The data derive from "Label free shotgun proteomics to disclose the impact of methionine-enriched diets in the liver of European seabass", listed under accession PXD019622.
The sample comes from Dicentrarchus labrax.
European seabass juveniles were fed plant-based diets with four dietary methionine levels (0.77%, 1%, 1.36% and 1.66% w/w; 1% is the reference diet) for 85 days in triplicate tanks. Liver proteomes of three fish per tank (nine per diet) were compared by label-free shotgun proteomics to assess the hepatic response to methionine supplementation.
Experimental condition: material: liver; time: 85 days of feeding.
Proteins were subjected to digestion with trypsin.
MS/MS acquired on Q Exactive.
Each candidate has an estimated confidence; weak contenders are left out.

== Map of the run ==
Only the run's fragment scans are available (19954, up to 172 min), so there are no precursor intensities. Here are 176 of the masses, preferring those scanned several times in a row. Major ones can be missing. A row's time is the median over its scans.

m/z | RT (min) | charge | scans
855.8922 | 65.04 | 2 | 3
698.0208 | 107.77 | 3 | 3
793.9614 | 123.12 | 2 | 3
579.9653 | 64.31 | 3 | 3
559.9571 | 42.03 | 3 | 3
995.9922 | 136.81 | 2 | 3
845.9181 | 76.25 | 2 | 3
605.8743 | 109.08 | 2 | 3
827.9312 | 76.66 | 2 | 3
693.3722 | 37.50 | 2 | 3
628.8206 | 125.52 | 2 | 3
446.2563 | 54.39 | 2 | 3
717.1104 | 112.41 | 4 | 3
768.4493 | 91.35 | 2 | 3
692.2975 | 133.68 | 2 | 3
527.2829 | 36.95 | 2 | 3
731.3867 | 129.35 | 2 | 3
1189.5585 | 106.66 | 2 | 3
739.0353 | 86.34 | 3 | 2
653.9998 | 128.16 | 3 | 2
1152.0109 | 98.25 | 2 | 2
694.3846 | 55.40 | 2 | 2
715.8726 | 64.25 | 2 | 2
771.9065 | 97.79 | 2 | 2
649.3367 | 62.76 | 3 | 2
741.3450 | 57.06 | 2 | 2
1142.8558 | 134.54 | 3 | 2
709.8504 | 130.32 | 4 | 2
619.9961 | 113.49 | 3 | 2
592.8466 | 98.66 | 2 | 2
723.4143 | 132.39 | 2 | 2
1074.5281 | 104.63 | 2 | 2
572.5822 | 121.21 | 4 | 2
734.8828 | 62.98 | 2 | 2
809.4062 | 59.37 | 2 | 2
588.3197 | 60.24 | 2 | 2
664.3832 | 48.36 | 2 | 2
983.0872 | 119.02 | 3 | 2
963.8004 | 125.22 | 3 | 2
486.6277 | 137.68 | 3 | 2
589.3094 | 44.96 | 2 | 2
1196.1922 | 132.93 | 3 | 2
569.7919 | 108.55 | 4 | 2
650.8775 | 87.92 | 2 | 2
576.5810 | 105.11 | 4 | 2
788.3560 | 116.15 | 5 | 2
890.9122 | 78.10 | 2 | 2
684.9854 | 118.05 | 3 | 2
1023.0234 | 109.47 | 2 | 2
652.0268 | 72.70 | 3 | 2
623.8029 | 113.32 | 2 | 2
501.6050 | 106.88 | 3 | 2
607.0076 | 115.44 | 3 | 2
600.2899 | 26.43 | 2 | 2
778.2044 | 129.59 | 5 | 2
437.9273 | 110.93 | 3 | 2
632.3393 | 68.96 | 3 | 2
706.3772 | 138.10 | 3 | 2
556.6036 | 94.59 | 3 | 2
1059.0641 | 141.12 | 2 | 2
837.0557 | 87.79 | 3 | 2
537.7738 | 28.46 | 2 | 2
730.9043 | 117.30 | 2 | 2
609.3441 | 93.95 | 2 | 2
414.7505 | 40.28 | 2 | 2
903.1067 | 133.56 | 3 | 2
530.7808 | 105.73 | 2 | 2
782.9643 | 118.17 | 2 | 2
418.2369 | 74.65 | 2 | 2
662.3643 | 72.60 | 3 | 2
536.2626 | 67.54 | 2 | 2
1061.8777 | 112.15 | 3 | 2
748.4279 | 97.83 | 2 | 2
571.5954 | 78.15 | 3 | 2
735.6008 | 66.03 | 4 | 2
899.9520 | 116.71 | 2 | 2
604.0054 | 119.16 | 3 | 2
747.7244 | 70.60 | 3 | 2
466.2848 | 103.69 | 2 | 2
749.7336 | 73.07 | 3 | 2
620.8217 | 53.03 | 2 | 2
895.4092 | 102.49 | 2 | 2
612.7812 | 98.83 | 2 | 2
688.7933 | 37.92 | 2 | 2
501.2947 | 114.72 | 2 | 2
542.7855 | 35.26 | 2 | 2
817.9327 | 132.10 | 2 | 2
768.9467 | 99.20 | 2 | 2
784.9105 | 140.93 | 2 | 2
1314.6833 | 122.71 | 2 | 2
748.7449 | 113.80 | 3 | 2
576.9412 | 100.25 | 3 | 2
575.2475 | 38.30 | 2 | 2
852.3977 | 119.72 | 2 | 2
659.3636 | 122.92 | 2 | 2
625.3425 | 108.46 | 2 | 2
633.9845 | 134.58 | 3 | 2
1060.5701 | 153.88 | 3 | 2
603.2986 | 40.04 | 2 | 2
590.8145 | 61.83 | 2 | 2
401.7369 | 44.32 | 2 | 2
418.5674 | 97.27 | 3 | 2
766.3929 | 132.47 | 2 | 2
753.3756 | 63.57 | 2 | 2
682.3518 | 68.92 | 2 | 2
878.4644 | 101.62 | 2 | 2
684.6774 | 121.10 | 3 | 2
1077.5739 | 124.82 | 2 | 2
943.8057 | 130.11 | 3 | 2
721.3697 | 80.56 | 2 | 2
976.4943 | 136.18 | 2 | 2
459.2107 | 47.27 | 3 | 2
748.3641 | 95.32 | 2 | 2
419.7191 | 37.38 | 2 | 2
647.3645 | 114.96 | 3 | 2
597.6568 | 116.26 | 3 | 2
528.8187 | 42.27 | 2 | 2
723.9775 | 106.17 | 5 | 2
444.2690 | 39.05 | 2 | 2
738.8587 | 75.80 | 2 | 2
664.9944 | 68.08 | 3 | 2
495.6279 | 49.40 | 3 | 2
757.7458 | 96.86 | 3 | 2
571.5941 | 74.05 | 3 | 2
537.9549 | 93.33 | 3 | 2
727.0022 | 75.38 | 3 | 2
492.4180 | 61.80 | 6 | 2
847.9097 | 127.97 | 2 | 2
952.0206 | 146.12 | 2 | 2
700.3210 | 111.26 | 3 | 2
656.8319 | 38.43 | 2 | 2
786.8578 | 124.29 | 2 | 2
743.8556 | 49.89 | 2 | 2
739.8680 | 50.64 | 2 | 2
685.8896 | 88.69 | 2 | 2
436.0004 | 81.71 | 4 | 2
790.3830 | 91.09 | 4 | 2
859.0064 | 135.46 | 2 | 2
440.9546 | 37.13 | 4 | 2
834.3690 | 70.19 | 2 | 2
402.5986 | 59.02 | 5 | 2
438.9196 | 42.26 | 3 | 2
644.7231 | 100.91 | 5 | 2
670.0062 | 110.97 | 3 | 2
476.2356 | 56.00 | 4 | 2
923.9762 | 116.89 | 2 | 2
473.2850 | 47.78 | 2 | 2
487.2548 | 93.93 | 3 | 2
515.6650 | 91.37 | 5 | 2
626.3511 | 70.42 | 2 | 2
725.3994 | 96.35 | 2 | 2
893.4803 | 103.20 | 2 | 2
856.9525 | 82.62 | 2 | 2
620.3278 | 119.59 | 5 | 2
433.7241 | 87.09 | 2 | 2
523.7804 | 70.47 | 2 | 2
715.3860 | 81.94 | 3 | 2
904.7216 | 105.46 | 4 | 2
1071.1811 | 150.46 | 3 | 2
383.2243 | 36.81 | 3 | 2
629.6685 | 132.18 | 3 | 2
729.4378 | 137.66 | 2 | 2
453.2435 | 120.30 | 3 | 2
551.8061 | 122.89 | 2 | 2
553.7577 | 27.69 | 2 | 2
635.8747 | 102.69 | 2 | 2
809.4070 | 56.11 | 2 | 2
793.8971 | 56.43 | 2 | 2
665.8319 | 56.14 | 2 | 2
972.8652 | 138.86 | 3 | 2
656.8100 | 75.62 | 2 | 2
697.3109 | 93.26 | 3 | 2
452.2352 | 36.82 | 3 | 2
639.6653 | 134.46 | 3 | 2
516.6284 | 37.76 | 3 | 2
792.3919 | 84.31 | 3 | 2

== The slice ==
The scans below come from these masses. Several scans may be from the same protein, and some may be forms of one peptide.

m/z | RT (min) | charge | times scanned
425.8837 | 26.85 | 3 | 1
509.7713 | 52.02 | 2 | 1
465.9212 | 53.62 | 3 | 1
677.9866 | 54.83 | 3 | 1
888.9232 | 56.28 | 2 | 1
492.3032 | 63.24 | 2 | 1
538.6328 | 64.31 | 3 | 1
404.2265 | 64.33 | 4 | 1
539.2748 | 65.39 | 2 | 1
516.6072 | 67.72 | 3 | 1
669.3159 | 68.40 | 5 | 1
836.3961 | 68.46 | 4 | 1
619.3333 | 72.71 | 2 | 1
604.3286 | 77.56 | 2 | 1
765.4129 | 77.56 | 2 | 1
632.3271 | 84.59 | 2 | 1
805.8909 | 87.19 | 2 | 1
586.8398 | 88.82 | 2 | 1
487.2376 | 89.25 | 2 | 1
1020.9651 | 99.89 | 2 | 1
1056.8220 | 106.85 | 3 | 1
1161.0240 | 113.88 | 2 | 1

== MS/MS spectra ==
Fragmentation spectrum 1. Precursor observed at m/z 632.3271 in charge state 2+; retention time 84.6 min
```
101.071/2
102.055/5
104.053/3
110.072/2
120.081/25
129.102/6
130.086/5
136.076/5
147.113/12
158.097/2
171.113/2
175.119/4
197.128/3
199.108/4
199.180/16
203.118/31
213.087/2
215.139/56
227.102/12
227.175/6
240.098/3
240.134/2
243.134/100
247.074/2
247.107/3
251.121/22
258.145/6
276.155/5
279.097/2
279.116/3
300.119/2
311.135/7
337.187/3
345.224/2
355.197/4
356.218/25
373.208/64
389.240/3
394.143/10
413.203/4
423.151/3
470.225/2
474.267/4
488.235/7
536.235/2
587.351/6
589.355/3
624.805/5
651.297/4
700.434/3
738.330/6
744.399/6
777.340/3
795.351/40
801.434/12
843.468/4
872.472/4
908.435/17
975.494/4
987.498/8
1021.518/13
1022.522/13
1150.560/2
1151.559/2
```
Explained peaks: y1 +K at 147.113; y2 +E at 276.155; y3 +P at 373.208; y4 +D at 488.235; y5 +Y at 651.297; y6 +S at 738.330; y7 +G at 795.351; y8 +L at 908.435; y9 +L at 1021.518; y10 +E at 1150.560; b2 +IE at 243.134; b3 +L at 356.218; y1-H2O at 129.102; y1-NH3 at 130.086; y2-H2O at 258.145; y3-H2O at 355.197; y4-H2O at 470.225; y7-H2O at 777.340; a2 at 215.139; int. LG at 171.113; int. PE-CO at 199.108; int. LL-CO at 199.180; int. DP at 213.087; int. PE at 227.102; int. LL at 227.175; int. YD at 279.097; int. GSYD at 423.151; imm E at 102.055; imm Y at 136.076; y9 isotope at 1022.522; y10 isotope at 1151.559
Peptide candidates:
1) IELLGSYDPEK (prob. 99%)

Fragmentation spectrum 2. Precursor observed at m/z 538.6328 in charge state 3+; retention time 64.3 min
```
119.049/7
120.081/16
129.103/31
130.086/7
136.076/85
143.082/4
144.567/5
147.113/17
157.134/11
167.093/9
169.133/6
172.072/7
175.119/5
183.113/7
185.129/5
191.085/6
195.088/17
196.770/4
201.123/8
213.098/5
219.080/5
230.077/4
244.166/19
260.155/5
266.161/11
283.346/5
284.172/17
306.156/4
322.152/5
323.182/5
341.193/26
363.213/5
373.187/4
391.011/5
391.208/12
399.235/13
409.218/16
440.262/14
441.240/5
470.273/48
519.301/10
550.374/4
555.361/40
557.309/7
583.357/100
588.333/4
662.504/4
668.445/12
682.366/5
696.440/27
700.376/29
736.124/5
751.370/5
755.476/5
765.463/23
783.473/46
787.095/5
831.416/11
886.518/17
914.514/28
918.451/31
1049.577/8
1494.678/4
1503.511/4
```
Explained peaks: y1 +K at 147.113; y2 +H at 284.172; y3 +G at 341.193; y4 +V at 440.262; y6 +YP at 700.376; y7 +M at 831.416; y8 +S at 918.451; b3 +RIE at 399.235; b4 +A at 470.273; b5 +I at 583.357; b6 +I at 696.440; b7 +S at 783.473; b8 +M at 914.514; y1-H2O at 129.103; y1-NH3 at 130.086; y2-H2O at 266.161; y3-H2O at 323.182; b7-H2O at 765.463; a5 at 555.361; a6 at 668.445; a7 at 755.476; a8 at 886.518; int. AI-CO at 157.134; int. GH-CO at 167.093; int. IS-H2O at 183.113; int. AI at 185.129; int. SM-CO at 191.085; int. GH at 195.088; int. IS at 201.123; int. SM at 219.080; int. PVGH at 391.208; imm Y at 136.076
Peptide candidates:
1) RIEAIISMYPVGHK (prob. 99%)

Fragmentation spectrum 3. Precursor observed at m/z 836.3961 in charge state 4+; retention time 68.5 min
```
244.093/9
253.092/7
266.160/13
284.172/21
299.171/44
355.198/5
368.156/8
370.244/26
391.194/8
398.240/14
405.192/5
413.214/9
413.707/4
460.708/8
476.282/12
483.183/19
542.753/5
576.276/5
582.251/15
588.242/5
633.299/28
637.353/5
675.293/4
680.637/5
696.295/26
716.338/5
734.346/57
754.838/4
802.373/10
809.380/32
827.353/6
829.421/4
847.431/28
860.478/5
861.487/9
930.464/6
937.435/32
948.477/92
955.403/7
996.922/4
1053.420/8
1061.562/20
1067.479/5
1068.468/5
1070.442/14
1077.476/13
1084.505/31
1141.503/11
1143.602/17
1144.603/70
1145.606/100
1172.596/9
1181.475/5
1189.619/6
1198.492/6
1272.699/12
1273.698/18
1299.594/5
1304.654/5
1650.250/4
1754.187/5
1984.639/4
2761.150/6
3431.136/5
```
Explained peaks: y2 +HK at 284.172; y3 +E at 413.214; y4 +Y at 576.276; y5 +G at 633.299; y6 +T at 734.346; y7 +I at 847.431; y8 +T at 948.477; y9 +I at 1061.562; y10 +Q at 1189.619; y11 +D at 1304.654; b3 +TEH at 368.156; b4 +D at 483.183; b5 +V at 582.251; b6 +N at 696.295; b7 +I at 809.380; b7++ at 405.192; b8 +Q at 937.435; b9 +F at 1084.505; b9++ at 542.753; b18++ at 1077.476; b19++ +Q at 1141.503; y2-H2O at 266.160; y6-H2O at 716.338; y7-H2O at 829.421; y8-H2O at 930.464; y10-NH3 at 1172.596; b8-NH3++ at 460.708; b9-NH3 at 1067.479; b18-H2O++ at 1068.468; int. EN at 244.093; int. HD at 253.092; int. PEK at 355.198
Peptide candidates:
1) TEHDVNIQFPEKNDENQDQITITGYEHK (prob. 99%)
Probably co-isolated: IANVKPADLGVDITSR (2+, m/z 834.97): b3 at 299.171; b4 at 398.240; y4 at 476.282; y8 at 860.478; y11 at 1143.602

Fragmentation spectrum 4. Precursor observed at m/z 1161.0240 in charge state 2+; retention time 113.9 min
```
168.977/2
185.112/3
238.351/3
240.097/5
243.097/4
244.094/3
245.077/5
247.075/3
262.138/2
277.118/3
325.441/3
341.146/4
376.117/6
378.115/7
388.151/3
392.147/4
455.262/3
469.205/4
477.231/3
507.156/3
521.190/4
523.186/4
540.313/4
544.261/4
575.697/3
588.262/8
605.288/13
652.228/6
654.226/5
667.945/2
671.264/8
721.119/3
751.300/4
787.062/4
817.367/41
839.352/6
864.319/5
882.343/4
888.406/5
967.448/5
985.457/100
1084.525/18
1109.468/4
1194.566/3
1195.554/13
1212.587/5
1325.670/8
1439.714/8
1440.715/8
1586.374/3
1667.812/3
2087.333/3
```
Explained peaks: y2 +DK at 262.138; y4 +QS at 477.231; y5 +Q at 605.288; y7 +PD at 817.367; y8 +A at 888.406; y9 +P at 985.457; y10 +V at 1084.525; y11 +Q at 1212.587; y12 +I at 1325.670; y13 +N at 1439.714; y15 +EV at 1667.812; b3 +MMD at 378.115; b4 +E at 507.156; b5 +F at 654.226; b7 +EV at 882.343; b9 +NI at 1109.468; y5-NH3 at 588.262; y9-H2O at 967.448; y11-H2O at 1194.566; y11-NH3 at 1195.554; b2-H2O at 245.077; b7-H2O at 864.319; int. DQ at 244.094; int. MD at 247.075; int. EF at 277.118; int. PDQ at 341.146; int. MDE at 376.117; int. DEF at 392.147; int. VNIQ at 455.262; int. PDQQ at 469.205; int. DEFE at 521.190; int. MDEF at 523.186; int. PDQQSD at 671.264; y13 isotope at 1440.715
Peptide candidates:
1) MMDEFEVNIQVPAPDQQSDK (prob. 99%)

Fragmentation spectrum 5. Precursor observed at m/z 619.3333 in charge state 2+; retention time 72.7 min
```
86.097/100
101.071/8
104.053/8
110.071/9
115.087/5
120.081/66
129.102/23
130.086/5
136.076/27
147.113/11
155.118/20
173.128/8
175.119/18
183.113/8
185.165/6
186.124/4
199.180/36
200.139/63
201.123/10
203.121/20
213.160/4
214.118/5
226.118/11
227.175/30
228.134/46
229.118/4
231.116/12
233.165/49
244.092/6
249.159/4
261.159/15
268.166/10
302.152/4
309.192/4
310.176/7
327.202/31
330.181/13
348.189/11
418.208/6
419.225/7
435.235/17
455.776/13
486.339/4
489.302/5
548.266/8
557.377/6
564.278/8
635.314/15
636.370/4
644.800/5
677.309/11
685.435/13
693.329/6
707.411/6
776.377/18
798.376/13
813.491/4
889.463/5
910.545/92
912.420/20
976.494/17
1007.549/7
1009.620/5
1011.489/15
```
Explained peaks: y1 +R at 175.119; y3 +PY at 435.235; y4 +E at 564.278; y5 +A at 635.314; y6 +Y at 798.376; y7 +N at 912.420; y8 +V at 1011.489; b2 +LL at 227.175; y3-NH3 at 418.208; a2 at 199.180; imm L/I at 86.097; imm Y at 136.076
Peptide candidates:
1) LLVNYAEPYR (prob. 90%)
2) VMATQAFAASLK (prob. 5%)
Probably co-isolated: NLVPQQALVVR (2+, m/z 618.87): b2 at 228.134; b3 at 327.202; y4 at 486.339; y5 at 557.377; y6 at 685.435; y7 at 813.491; y8 at 910.545; y9 at 1009.620

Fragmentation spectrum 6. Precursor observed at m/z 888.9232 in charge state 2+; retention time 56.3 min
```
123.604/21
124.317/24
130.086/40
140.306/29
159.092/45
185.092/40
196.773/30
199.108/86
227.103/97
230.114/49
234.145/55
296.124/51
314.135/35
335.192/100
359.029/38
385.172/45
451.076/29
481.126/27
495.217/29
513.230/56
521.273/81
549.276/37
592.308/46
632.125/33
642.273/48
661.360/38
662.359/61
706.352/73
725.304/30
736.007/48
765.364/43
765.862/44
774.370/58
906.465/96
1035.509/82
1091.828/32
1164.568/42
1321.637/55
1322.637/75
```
Explained peaks: y2 +SK at 234.145; y3 +T at 335.192; y4 +W at 521.273; y5 +A at 592.308; y6 +N at 706.352; y8 +TV at 906.465; y9 +E at 1035.509; y12 +GTQ at 1321.637; y14++ +PE at 774.370; b3 +AAS at 230.114; b6 +PEG at 513.230; y1-NH3 at 130.086; y14-H2O++ at 765.364; y14-NH3++ at 765.862; b6-H2O at 495.217; b8-NH3 at 725.304; int. SP at 185.092; int. PE-CO at 199.108; int. PE at 227.103; int. SPE-H2O at 296.124; int. SPE at 314.135; int. ASPE at 385.172; int. PEGTQE at 642.273; imm W at 159.092; y12 isotope at 1322.637
Peptide candidates:
1) AASPEGTQETVNAWTSK (prob. 99%)

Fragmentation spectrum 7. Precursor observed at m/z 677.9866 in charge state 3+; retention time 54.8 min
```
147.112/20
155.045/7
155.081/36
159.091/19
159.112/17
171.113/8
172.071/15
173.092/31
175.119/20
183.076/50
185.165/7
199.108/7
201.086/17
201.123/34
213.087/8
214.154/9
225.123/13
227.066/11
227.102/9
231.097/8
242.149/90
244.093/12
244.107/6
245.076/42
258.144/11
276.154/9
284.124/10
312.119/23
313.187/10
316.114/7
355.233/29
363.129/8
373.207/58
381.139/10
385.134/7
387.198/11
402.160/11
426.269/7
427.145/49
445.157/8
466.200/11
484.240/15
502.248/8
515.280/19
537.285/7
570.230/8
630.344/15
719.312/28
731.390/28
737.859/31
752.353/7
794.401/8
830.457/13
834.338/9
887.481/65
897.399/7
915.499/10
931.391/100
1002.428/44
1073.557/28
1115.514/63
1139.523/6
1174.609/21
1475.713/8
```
Explained peaks: nothing assigned
Peptide candidates: no reliable match
A peptide near this m/z would explain some peaks: IQIAPDSGGMPDR (2+, m/z 678.83): y1 at 175.119; b2 at 242.149; b3 at 355.233; y3 at 387.198; b4 at 426.269; y7 at 719.312; y8 at 834.338; y9 at 931.391; y10 at 1002.428; y11 at 1115.514

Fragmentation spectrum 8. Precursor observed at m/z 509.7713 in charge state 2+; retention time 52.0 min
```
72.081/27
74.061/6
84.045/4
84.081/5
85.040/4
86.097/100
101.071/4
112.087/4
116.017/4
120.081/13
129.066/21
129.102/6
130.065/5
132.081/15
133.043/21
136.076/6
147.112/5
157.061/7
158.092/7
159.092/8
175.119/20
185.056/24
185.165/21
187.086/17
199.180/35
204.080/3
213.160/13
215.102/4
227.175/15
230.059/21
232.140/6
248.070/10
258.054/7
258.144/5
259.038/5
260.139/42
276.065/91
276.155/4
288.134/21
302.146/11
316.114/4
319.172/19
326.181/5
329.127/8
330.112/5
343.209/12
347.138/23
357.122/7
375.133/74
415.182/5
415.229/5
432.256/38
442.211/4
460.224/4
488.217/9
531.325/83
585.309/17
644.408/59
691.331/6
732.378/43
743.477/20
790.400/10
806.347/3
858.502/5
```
Explained peaks: y1 +R at 175.119; y2 +G at 232.140; y3 +S at 319.172; y4 +I at 432.256; y5 +V at 531.325; y6 +I at 644.408; y7 +V at 743.477; y8 +D at 858.502; b2 +C(+57.02)D at 276.065; b3 +V at 375.133; b4 +I at 488.217; y1-NH3 at 158.092; y3-NH3 at 302.146; y4-NH3 at 415.229; b2-H2O at 258.054; b3-H2O at 357.122; a1 at 133.043; a2 at 248.070; a3 at 347.138; a4 at 460.224; int. VI-CO at 185.165; int. VI at 213.160; int. DV at 215.102; int. ISG at 258.144; imm V at 72.081; imm L/I at 86.097; imm R-NH3 at 112.087
Peptide candidates:
1) C(+57.02)DVIVISGR (prob. 99%)

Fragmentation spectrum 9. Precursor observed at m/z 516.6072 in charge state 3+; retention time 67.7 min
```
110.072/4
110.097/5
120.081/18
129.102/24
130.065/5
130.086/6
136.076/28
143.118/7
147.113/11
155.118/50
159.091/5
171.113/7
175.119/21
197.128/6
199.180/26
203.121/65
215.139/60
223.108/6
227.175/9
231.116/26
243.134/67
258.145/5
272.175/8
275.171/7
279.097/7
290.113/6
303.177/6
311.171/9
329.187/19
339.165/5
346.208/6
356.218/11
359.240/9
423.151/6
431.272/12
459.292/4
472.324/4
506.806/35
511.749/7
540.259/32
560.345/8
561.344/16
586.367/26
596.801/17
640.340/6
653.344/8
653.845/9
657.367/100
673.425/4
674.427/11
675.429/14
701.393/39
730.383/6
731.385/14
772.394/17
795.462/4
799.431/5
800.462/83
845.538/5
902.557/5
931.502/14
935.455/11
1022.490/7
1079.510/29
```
Against scan 1, the neutral mass is about 284.16 Da heavier. Recurring here: scan 1's b2 and b3. Moved by the same mass: scan 1's y1 to 431.272 (y3 here), y3 to 657.367 (y5 here), y4 to 772.394 (y6 here), y5 to 935.455 (y7 here), y6 to 1022.490 (y8 here).
Explained peaks: y1 +R at 175.119; y2 +Q at 303.177; y3 +K at 431.272; y5 +PE at 657.367; y5++ at 329.187; y6 +D at 772.394; y7 +Y at 935.455; y8 +S at 1022.490; y8++ at 511.749; y9 +G at 1079.510; y9++ at 540.259; y10++ +L at 596.801; y11++ +L at 653.344; b2 +IE at 243.134; b3 +L at 356.218; y5-NH3 at 640.340; a2 at 215.139; int. LG-CO at 143.118; int. LG at 171.113; int. LL-CO at 199.180; int. LL at 227.175; int. EK at 258.145; int. YD at 279.097; int. GSYD at 423.151; imm Y at 136.076; y11++ isotope at 653.845
Peptide candidates:
1) IELLGSYDPEKQR (prob. 99%)

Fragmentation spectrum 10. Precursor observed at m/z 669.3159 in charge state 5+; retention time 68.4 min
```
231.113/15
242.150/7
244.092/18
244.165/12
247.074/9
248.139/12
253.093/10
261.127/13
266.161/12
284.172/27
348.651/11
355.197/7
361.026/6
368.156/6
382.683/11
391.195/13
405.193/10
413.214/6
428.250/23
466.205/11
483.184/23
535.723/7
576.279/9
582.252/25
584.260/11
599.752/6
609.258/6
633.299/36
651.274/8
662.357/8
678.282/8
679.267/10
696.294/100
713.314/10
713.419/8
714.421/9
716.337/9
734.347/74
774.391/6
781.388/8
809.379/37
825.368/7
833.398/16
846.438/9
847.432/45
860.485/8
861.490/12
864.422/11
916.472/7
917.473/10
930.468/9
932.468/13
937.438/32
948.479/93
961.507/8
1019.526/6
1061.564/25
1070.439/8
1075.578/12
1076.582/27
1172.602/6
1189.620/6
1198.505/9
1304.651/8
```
The same neutral mass as scan 3, in a different charge state and at about the same time. The peaks in common include that scan's y4, y5, y6, y7, y8, y9, y10 and y11.
Explained peaks: y2 +HK at 284.172; y3 +E at 413.214; y4 +Y at 576.279; y5 +G at 633.299; y6 +T at 734.347; y7 +I at 847.432; y8 +T at 948.479; y9 +I at 1061.564; y10 +Q at 1189.620; y11 +D at 1304.651; b3 +TEH at 368.156; b4 +D at 483.184; b5 +V at 582.252; b6 +N at 696.294; b6++ at 348.651; b7 +I at 809.379; b7++ at 405.193; b8 +Q at 937.438; y2-H2O at 266.161; y6-H2O at 716.337; y8-H2O at 930.468; y10-NH3 at 1172.602; b6-H2O at 678.282; b6-NH3 at 679.267; a7 at 781.388; int. IQ at 242.150; int. EN at 244.092; int. HD at 253.093; int. PEK at 355.197; int. HDVN at 466.205; int. PEKNDE at 713.314
Peptide candidates:
1) TEHDVNIQFPEKNDENQDQITITGYEHK (prob. 99%)

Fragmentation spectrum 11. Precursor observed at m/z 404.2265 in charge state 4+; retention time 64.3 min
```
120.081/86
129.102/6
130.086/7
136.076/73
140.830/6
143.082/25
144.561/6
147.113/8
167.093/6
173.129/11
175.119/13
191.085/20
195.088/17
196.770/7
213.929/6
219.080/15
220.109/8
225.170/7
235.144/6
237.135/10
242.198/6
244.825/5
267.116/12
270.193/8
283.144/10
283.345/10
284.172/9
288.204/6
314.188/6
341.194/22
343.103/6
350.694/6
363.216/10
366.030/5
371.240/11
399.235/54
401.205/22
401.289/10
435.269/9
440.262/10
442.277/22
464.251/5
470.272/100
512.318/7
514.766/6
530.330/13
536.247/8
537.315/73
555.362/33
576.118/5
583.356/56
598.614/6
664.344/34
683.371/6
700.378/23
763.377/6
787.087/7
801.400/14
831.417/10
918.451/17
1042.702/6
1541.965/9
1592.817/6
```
Same neutral mass as scan 2, at another charge and at about the same time. Shared peaks include scan 2's b5, y1, y2, y3, y4, y6, y7 and y8.
Explained peaks: y1 +K at 147.113; y2 +H at 284.172; y3 +G at 341.194; y4 +V at 440.262; y5 +P at 537.315; y6 +Y at 700.378; y6++ at 350.694; y7 +M at 831.417; y8 +S at 918.451; b2 +RI at 270.193; b3 +E at 399.235; b4 +A at 470.272; b5 +I at 583.356; y1-H2O at 129.102; y1-NH3 at 130.086; y12-NH3++ at 664.344; a2 at 242.198; a3 at 371.240; a4 at 442.277; a5 at 555.362; int. GH-CO at 167.093; int. SM-CO at 191.085; int. GH at 195.088; int. SM at 219.080; imm Y at 136.076
Peptide candidates:
1) RIEAIISMYPVGHK (prob. 99%)

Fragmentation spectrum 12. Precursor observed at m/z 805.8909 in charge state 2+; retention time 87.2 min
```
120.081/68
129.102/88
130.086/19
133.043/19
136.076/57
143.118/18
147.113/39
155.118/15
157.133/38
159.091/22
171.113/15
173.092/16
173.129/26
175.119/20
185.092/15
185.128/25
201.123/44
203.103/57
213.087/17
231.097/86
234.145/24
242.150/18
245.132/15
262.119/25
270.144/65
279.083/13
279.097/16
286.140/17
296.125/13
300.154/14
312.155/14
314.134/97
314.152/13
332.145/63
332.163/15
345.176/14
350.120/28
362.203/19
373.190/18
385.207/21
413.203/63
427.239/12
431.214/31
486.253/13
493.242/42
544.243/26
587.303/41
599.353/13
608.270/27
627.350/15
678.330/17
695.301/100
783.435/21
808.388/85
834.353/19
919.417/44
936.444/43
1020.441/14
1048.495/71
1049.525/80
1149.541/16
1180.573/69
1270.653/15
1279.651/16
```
Explained peaks: y1 +K at 147.113; y2 +S at 234.145; y3 +Q at 362.203; y4 +M at 493.242; y5 +D at 608.270; y6 +S at 695.301; y7 +I at 808.388; y8 +Q at 936.444; y9 +L at 1049.525; y10 +M at 1180.573; b2 +TE at 231.097; b3 +T at 332.145; b4 +V at 431.214; y1-H2O at 129.102; y1-NH3 at 130.086; y3-NH3 at 345.176; y8-NH3 at 919.417; b2-H2O at 213.087; b3-H2O at 314.134; b4-H2O at 413.203; b5-H2O at 544.243; a2 at 203.103; int. TV-CO at 173.129; int. TV at 201.123; int. LQ at 242.150; int. ML at 245.132; int. TVM-H2O at 314.152; int. TVM at 332.163; int. MLQ at 373.190
Peptide candidates:
1) TETVMLQISDMQSK (prob. 99%)

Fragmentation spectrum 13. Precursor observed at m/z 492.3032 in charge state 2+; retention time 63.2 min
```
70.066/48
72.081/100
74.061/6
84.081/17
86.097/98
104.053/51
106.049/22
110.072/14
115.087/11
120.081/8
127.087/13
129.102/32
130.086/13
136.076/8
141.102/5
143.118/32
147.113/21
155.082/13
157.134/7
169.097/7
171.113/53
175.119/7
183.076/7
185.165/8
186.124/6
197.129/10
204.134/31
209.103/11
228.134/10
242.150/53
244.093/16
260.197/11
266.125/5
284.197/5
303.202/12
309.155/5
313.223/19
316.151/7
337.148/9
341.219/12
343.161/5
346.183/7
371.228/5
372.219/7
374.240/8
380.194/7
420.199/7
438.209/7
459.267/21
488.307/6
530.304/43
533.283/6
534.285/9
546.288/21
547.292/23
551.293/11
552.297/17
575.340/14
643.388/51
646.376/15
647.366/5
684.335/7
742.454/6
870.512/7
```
Explained peaks: y1 +R at 175.119; y3 +NG at 346.183; y4 +L at 459.267; y5 +A at 530.304; y6 +L at 643.388; y7 +V at 742.454; y9 +GA at 870.512; b2 +LG at 171.113; b3 +A at 242.150; b4 +V at 341.219; a2 at 143.118; a4 at 313.223; int. LN at 228.134; int. AVL at 284.197; imm V at 72.081; imm L/I at 86.097
Peptide candidates:
1) LGAVLALNGR (prob. 99%)

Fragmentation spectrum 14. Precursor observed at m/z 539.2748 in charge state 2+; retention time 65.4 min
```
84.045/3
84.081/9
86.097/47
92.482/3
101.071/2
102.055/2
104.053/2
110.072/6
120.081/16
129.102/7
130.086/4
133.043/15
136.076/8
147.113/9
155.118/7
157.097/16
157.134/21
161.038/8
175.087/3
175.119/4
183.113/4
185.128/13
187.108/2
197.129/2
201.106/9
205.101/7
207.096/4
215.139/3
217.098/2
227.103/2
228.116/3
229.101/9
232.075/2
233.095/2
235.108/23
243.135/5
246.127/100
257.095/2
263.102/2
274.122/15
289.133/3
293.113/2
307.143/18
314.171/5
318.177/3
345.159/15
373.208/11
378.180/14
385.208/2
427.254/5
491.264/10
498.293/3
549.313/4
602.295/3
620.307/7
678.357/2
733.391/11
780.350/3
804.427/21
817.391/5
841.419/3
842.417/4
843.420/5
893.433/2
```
Explained peaks: y1 +K at 147.113; y2 +C(+57.02) at 307.143; y3 +A at 378.180; y4 +L at 491.264; y5 +E at 620.307; y6 +L at 733.391; y7 +A at 804.427; b2 +C(+57.02)I at 274.122; b3 +A at 345.159; y1-H2O at 129.102; y1-NH3 at 130.086; y2-H2O at 289.133; y5-H2O at 602.295; a1 at 133.043; a2 at 246.127; int. IA-CO at 157.134; int. IA at 185.128; int. LE-CO at 215.139; int. AC(+57.02) at 232.075; int. LE at 243.135; int. ALE at 314.171; int. IALE at 427.254; imm E-H2O at 84.045; imm K-NH3 at 84.081; imm L/I at 86.097; imm E at 102.055
Peptide candidates:
1) C(+57.02)IALELAC(+57.02)K (prob. 99%)

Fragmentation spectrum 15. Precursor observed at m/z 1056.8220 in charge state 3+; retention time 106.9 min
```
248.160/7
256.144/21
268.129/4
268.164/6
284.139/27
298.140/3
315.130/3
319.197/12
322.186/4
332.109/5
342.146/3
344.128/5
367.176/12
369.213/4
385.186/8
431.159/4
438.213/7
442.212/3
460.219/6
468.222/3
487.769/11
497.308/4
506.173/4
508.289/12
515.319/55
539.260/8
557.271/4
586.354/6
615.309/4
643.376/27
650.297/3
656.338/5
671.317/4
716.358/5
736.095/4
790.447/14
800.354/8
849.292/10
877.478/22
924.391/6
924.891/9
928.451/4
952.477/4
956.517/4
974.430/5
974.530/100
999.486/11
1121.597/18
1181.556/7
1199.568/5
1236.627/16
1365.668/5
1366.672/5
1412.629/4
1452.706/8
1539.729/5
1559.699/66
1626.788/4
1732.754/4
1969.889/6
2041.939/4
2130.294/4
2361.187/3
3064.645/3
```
Explained peaks: y2 +TK at 248.160; y3 +A at 319.197; y5 +PV at 515.319; y6 +A at 586.354; y7 +G at 643.376; y8 +F at 790.447; y9 +S at 877.478; y10 +P at 974.530; y10++ at 487.769; y11 +F at 1121.597; y12 +D at 1236.627; y13 +E at 1365.668; y14 +S at 1452.706; y15 +S at 1539.729; y19 at 1969.889; b3 +EAP at 298.140; b11 at 1199.568; y5-H2O at 497.308; y10-H2O at 956.517; b11-H2O at 1181.556; int. PW-CO at 256.144; int. APV at 268.164; int. PW at 284.139; int. ANE at 315.130; int. SED at 332.109; int. PDM at 344.128; int. PWT-H2O at 367.176; int. PVAT at 369.213; int. PWT at 385.186; int. PDMS at 431.159; int. WTTA at 460.219; int. PWTTA at 557.271; int. PWTTAN at 671.317; y13 isotope at 1366.672
Peptide candidates:
1) EAPWTTANEKAPDMSSSEDFPSFGAPVATK (prob. 99%)

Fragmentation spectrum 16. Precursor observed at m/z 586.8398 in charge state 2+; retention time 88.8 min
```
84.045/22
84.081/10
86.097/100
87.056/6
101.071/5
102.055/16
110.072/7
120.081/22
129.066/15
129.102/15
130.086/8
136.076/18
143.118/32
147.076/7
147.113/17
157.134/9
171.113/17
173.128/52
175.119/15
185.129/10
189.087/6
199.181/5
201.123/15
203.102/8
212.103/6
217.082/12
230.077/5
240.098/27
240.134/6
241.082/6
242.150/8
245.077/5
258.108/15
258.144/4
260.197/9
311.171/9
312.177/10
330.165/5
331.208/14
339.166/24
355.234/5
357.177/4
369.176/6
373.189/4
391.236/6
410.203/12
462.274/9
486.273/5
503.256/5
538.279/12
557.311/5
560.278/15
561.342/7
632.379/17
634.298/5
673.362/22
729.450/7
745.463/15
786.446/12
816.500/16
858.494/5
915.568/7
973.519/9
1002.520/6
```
Explained peaks: y1 +K at 147.113; y2 +I at 260.197; y3 +M at 391.236; y4 +A at 462.274; y5 +V at 561.342; y6 +A at 632.379; y7 +L at 745.463; y8 +A at 816.500; y9 +V at 915.568; b2 +EQ at 258.108; b3 +V at 357.177; y1-H2O at 129.102; y1-NH3 at 130.086; b2-H2O at 240.098; b2-NH3 at 241.082; b3-H2O at 339.166; b4-H2O at 410.203; a1 at 102.055; int. AVA at 242.150; int. VALA at 355.234; int. AVAM at 373.189; imm E-H2O at 84.045; imm K-NH3 at 84.081; imm L/I at 86.097; imm Q at 101.071
Peptide candidates:
1) EQVALAVAMIK (prob. 99%)

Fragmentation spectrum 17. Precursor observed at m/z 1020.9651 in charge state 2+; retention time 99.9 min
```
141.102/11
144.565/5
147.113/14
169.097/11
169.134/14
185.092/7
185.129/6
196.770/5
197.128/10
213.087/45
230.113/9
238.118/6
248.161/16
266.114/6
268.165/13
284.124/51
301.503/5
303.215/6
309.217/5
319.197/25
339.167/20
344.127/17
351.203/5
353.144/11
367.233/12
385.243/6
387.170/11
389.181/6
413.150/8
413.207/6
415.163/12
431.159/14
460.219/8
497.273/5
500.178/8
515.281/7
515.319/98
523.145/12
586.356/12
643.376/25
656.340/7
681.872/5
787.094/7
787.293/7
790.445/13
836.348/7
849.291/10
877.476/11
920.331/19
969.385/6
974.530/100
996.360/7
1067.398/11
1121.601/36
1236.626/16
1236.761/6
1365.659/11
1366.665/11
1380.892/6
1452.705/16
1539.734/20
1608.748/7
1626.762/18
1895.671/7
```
Compared with scan 15, this peptide measures about 1127.53 Da lighter. Shared peaks include that scan's y8, y9, y10, y11, y12, y13, y14 and y15.
Explained peaks: y1 +K at 147.113; y2 +T at 248.161; y3 +A at 319.197; y5 +PV at 515.319; y6 +A at 586.356; y7 +G at 643.376; y8 +F at 790.445; y9 +S at 877.476; y10 +P at 974.530; y11 +F at 1121.601; y12 +D at 1236.626; y13 +E at 1365.659; y14 +S at 1452.705; y15 +S at 1539.734; y16 +S at 1626.762; b2 +AP at 169.097; b3 +D at 284.124; b4 +M at 415.163; b9 at 920.331; b10 +F at 1067.398; y16-H2O at 1608.748; b3-H2O at 266.114; b8-H2O at 787.293; a2 at 141.102; a4 at 387.170; int. PV-CO at 169.134; int. PS at 185.092; int. PV at 197.128; int. PD at 213.087; int. APV at 268.165; int. PDM at 344.127; int. PSFG at 389.181; int. PDMS at 431.159; int. PSFGA at 460.219; y13 isotope at 1366.665
Peptide candidates:
1) APDMSSSEDFPSFGAPVATK (prob. 99%)

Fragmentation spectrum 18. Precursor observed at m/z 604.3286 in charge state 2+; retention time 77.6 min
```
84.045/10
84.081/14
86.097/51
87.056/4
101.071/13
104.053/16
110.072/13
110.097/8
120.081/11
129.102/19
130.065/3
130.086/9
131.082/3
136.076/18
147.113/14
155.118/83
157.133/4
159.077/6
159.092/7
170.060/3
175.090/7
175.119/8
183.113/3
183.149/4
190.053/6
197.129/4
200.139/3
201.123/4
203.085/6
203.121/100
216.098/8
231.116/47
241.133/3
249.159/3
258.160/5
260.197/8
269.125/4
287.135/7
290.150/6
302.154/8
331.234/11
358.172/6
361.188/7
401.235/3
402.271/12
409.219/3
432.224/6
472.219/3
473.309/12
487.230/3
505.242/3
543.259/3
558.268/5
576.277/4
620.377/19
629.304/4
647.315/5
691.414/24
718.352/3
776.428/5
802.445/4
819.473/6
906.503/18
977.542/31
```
Explained peaks: y1 +K at 147.113; y2 +L at 260.197; y3 +A at 331.234; y4 +A at 402.271; y5 +A at 473.309; y6 +F at 620.377; y7 +A at 691.414; y8 +Q at 819.473; y9 +S at 906.503; y10 +A at 977.542; b2 +VM at 231.116; b3 +A at 302.154; y1-H2O at 129.102; y1-NH3 at 130.086; y8-NH3 at 802.445; a2 at 203.121; int. AS-CO at 131.082; int. AS at 159.077; int. MA-CO at 175.090; int. MA at 203.085; int. SQ at 216.098; int. ASQ-H2O at 269.125; int. ASQ at 287.135; int. AFA at 290.150; int. ASQA at 358.172; int. AFAA at 361.188; imm Q-NH3 at 84.045; imm K-NH3 at 84.081; imm L/I at 86.097; imm Q at 101.071; imm M at 104.053; imm F at 120.081
Peptide candidates:
1) VMASQAFAAALK (prob. 99%)

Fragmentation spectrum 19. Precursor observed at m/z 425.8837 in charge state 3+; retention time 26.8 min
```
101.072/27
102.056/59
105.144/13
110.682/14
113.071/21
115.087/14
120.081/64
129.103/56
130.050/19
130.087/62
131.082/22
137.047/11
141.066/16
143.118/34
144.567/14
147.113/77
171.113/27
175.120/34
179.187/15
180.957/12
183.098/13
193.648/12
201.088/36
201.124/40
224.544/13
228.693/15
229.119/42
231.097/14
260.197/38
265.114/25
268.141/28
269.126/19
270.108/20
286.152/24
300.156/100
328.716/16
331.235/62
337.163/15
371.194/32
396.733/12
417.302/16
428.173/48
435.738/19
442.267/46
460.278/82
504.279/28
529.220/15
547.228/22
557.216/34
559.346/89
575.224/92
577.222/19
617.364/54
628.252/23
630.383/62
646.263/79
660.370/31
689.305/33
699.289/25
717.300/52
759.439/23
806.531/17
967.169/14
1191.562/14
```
Explained peaks: y1 +K at 147.113; y2 +L at 260.197; y3 +A at 331.235; y4 +E at 460.278; y5 +V at 559.346; y6 +A at 630.383; b2 +ER at 286.152; b4 +C(+57.02)E at 575.224; b5 +A at 646.263; b6 +A at 717.300; y1-H2O at 129.103; y1-NH3 at 130.087; y4-H2O at 442.267; b2-H2O at 268.141; b2-NH3 at 269.126; b3-H2O at 428.173; b4-H2O at 557.216; b5-H2O at 628.252; b6-H2O at 699.289; a1 at 102.056; a4 at 547.228; a6 at 689.305; int. AV-CO at 143.118; int. AV at 171.113; int. EA at 201.088; int. VE-CO at 201.124; int. VE at 229.119; int. AVE at 300.156; int. EAAV at 371.194
Peptide candidates:
1) ERC(+57.02)EAAVEALK (prob. 99%)

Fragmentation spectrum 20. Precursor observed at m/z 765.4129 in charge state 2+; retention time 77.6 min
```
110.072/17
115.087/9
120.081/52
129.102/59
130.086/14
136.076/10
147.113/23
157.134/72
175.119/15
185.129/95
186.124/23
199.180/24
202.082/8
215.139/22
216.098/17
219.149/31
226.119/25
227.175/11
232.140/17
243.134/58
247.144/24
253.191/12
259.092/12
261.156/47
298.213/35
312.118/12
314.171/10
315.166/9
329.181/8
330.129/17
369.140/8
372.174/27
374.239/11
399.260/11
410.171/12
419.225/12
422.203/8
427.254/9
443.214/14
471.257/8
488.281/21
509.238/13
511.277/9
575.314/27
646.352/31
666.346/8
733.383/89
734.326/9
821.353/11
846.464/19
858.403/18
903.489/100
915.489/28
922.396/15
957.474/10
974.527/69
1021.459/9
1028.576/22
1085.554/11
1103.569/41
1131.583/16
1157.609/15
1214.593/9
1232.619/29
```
Explained peaks: y1 +K at 147.113; y2 +N at 261.156; y3 +I at 374.239; y4 +N at 488.281; y5 +S at 575.314; y6 +A at 646.352; y7 +S at 733.383; y8 +L at 846.464; y9 +G at 903.489; y10 +A at 974.527; y11 +E at 1103.569; y12 +E at 1232.619; b2 +AL at 185.129; b3 +L at 298.213; b4 +E at 427.254; y1-H2O at 129.102; y1-NH3 at 130.086; y4-NH3 at 471.257; y11-H2O at 1085.554; y12-H2O at 1214.593; b7-H2O at 666.346; a2 at 157.134; a4 at 399.260; int. LL-CO at 199.180; int. SN at 202.082; int. LE-CO at 215.139; int. LL at 227.175; int. LE at 243.134; int. EE at 259.092; int. EEA-H2O at 312.118; int. SNI at 315.166; int. AGLS at 329.181; int. EEA at 330.129; int. LEE at 372.174; int. LEEA at 443.214
Peptide candidates:
1) ALLEEAGLSASNINK (prob. 99%)

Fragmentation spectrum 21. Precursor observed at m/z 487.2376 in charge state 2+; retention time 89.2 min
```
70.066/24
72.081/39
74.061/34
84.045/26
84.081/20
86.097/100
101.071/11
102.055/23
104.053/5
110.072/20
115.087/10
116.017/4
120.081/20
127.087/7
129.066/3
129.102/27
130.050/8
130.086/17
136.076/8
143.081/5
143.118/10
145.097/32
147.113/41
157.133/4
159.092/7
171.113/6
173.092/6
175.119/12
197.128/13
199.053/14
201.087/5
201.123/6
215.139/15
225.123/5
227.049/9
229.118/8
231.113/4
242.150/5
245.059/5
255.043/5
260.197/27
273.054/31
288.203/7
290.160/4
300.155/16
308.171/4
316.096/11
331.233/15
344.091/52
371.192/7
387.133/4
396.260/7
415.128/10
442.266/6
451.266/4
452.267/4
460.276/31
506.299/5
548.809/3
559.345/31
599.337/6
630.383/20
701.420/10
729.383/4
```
Relative to scan 19, the neutral mass is about 302.17 Da lighter. The peaks in common include scan 19's y1, y2, y3, y4, y5 and y6. Shifted by that mass: that scan's b4 to 273.054 (b2 here), b5 to 344.091 (b3 here), b6 to 415.128 (b4 here).
Explained peaks: y1 +K at 147.113; y2 +L at 260.197; y3 +A at 331.233; y4 +E at 460.276; y5 +V at 559.345; y6 +A at 630.383; y7 +A at 701.420; b2 +C(+39.99)E at 273.054; b3 +A at 344.091; b4 +A at 415.128; y1-H2O at 129.102; y1-NH3 at 130.086; y4-H2O at 442.266; b2-H2O at 255.043; a1 at 116.017; a2 at 245.059; a3 at 316.096; a4 at 387.133; int. AA-CO at 115.087; int. AA at 143.081; int. AV-CO at 143.118; int. AV at 171.113; int. EA-CO at 173.092; int. EA at 201.087; int. VE-CO at 201.123; int. VE at 229.118; int. AAV at 242.150; int. AVE at 300.155; int. EAAV at 371.192; imm V at 72.081; imm E-H2O at 84.045; imm K-NH3 at 84.081; imm L/I at 86.097; imm E at 102.055
Peptide candidates:
1) C(+39.99)EAAVEALK (prob. 75%)

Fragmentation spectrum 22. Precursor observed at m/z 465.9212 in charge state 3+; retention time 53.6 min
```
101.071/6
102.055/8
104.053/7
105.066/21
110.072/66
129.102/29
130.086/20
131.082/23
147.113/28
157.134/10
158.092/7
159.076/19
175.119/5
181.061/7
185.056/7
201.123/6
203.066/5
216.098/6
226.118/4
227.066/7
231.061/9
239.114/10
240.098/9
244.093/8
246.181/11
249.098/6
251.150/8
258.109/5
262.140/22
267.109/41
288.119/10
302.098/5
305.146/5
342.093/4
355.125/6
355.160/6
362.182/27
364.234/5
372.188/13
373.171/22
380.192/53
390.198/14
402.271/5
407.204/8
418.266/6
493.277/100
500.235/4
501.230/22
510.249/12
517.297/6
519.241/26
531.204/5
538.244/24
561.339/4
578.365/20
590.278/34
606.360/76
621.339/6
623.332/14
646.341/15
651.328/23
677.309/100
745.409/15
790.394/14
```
Explained peaks: y1 +K at 147.113; y2 +D at 262.140; y3 +Q at 390.198; y4 +E at 519.241; y5 +A at 590.278; y6 +S at 677.309; y7 +I at 790.394; b2 +HE at 267.109; b3 +I at 380.192; b4 +L at 493.277; b5 +L at 606.360; y1-H2O at 129.102; y1-NH3 at 130.086; y3-H2O at 372.188; y3-NH3 at 373.171; y4-H2O at 501.230; y11-NH3++ at 621.339; b2-H2O at 249.098; b3-H2O at 362.182; a2 at 239.114; a5 at 578.365; int. SA-CO at 131.082; int. SA at 159.076; int. IS at 201.123; int. QD-CO at 216.098; int. EQ-H2O at 240.098; int. QD at 244.093; int. EQ at 258.109; int. SAE at 288.119; imm Q at 101.071; imm E at 102.055; imm H at 110.072
Peptide candidates:
1) HEILLISAEQDK (prob. 99%)

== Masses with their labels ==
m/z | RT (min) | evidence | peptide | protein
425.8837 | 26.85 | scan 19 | ERC(+57.02)EAAVEALK | hdlbpa
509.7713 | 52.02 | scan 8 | C(+57.02)DVIVISGR | hdlbpa
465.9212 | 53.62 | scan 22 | HEILLISAEQDK | hdlbpa
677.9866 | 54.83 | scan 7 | not assigned | -
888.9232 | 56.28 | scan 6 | AASPEGTQETVNAWTSK | hdlbpa
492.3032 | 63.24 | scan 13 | LGAVLALNGR | Ketoreductase domain-containing protein (A0A8C4EWN6)
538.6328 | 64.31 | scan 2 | RIEAIISMYPVGHK | NADH dehydrogenase [ubiquinone] flavoprotein 2, mitochondrial (A0A8P4GJ40)
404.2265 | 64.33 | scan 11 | RIEAIISMYPVGHK | NADH dehydrogenase [ubiquinone] flavoprotein 2, mitochondrial (A0A8P4GJ40)
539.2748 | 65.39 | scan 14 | C(+57.02)IALELAC(+57.02)K | Ketoreductase domain-containing protein (A0A8C4EWN6)
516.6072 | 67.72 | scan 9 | IELLGSYDPEKQR | acp1
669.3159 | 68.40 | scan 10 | TEHDVNIQFPEKNDENQDQITITGYEHK | hdlbpa
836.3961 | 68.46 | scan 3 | TEHDVNIQFPEKNDENQDQITITGYEHK | hdlbpa
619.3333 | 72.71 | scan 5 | LLVNYAEPYR | -
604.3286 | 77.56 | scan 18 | VMASQAFAAALK | Tripartite motif containing 25 (A0A8C4F407)
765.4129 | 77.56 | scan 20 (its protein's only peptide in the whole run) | ALLEEAGLSASNINK | hspa14 (rests on one peptide)
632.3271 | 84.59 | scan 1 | IELLGSYDPEK | acp1
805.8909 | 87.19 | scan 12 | TETVMLQISDMQSK | Tripartite motif containing 25 (A0A8C4F407)
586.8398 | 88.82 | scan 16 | EQVALAVAMIK | hdlbpa
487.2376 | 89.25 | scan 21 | C(+39.99)EAAVEALK (uncertain) | hdlbpa, if the peptide is right
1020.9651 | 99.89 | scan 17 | APDMSSSEDFPSFGAPVATK | hdlbpa
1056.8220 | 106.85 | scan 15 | EAPWTTANEKAPDMSSSEDFPSFGAPVATK | hdlbpa
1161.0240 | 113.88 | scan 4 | MMDEFEVNIQVPAPDQQSDK | hdlbpa

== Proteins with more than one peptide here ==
- Scans 1 and 9: 2 peptides of Low molecular weight phosphotyrosine protein phosphatase (acp1, A0A8C4GS13). These scans cover residues 152-164 of its 196 residues.
- Scans 3, 4, 6, 8, 10, 15, 16, 17, 19 and 22: 9 peptides of Vigilin (hdlbpa, A0A8C4IMB9). These scans cover residues 49-65, 208-219, 273-283, 945-953, 955-965, 995-1014, 1077-1104 and 1230-1259 of its 1280 residues. Scan 21 may belong here too.
- Scans 12 and 18: 2 peptides of Tripartite motif containing 25 (LOC127355426, A0A8C4F407). These scans cover residues 214-227 and 332-343 of its 532 residues.
- Scans 13 and 14: 2 peptides of Ketoreductase domain-containing protein (zgc:101858, A0A8C4EWN6). These scans cover residues 37-46 and 176-184 of its 265 residues.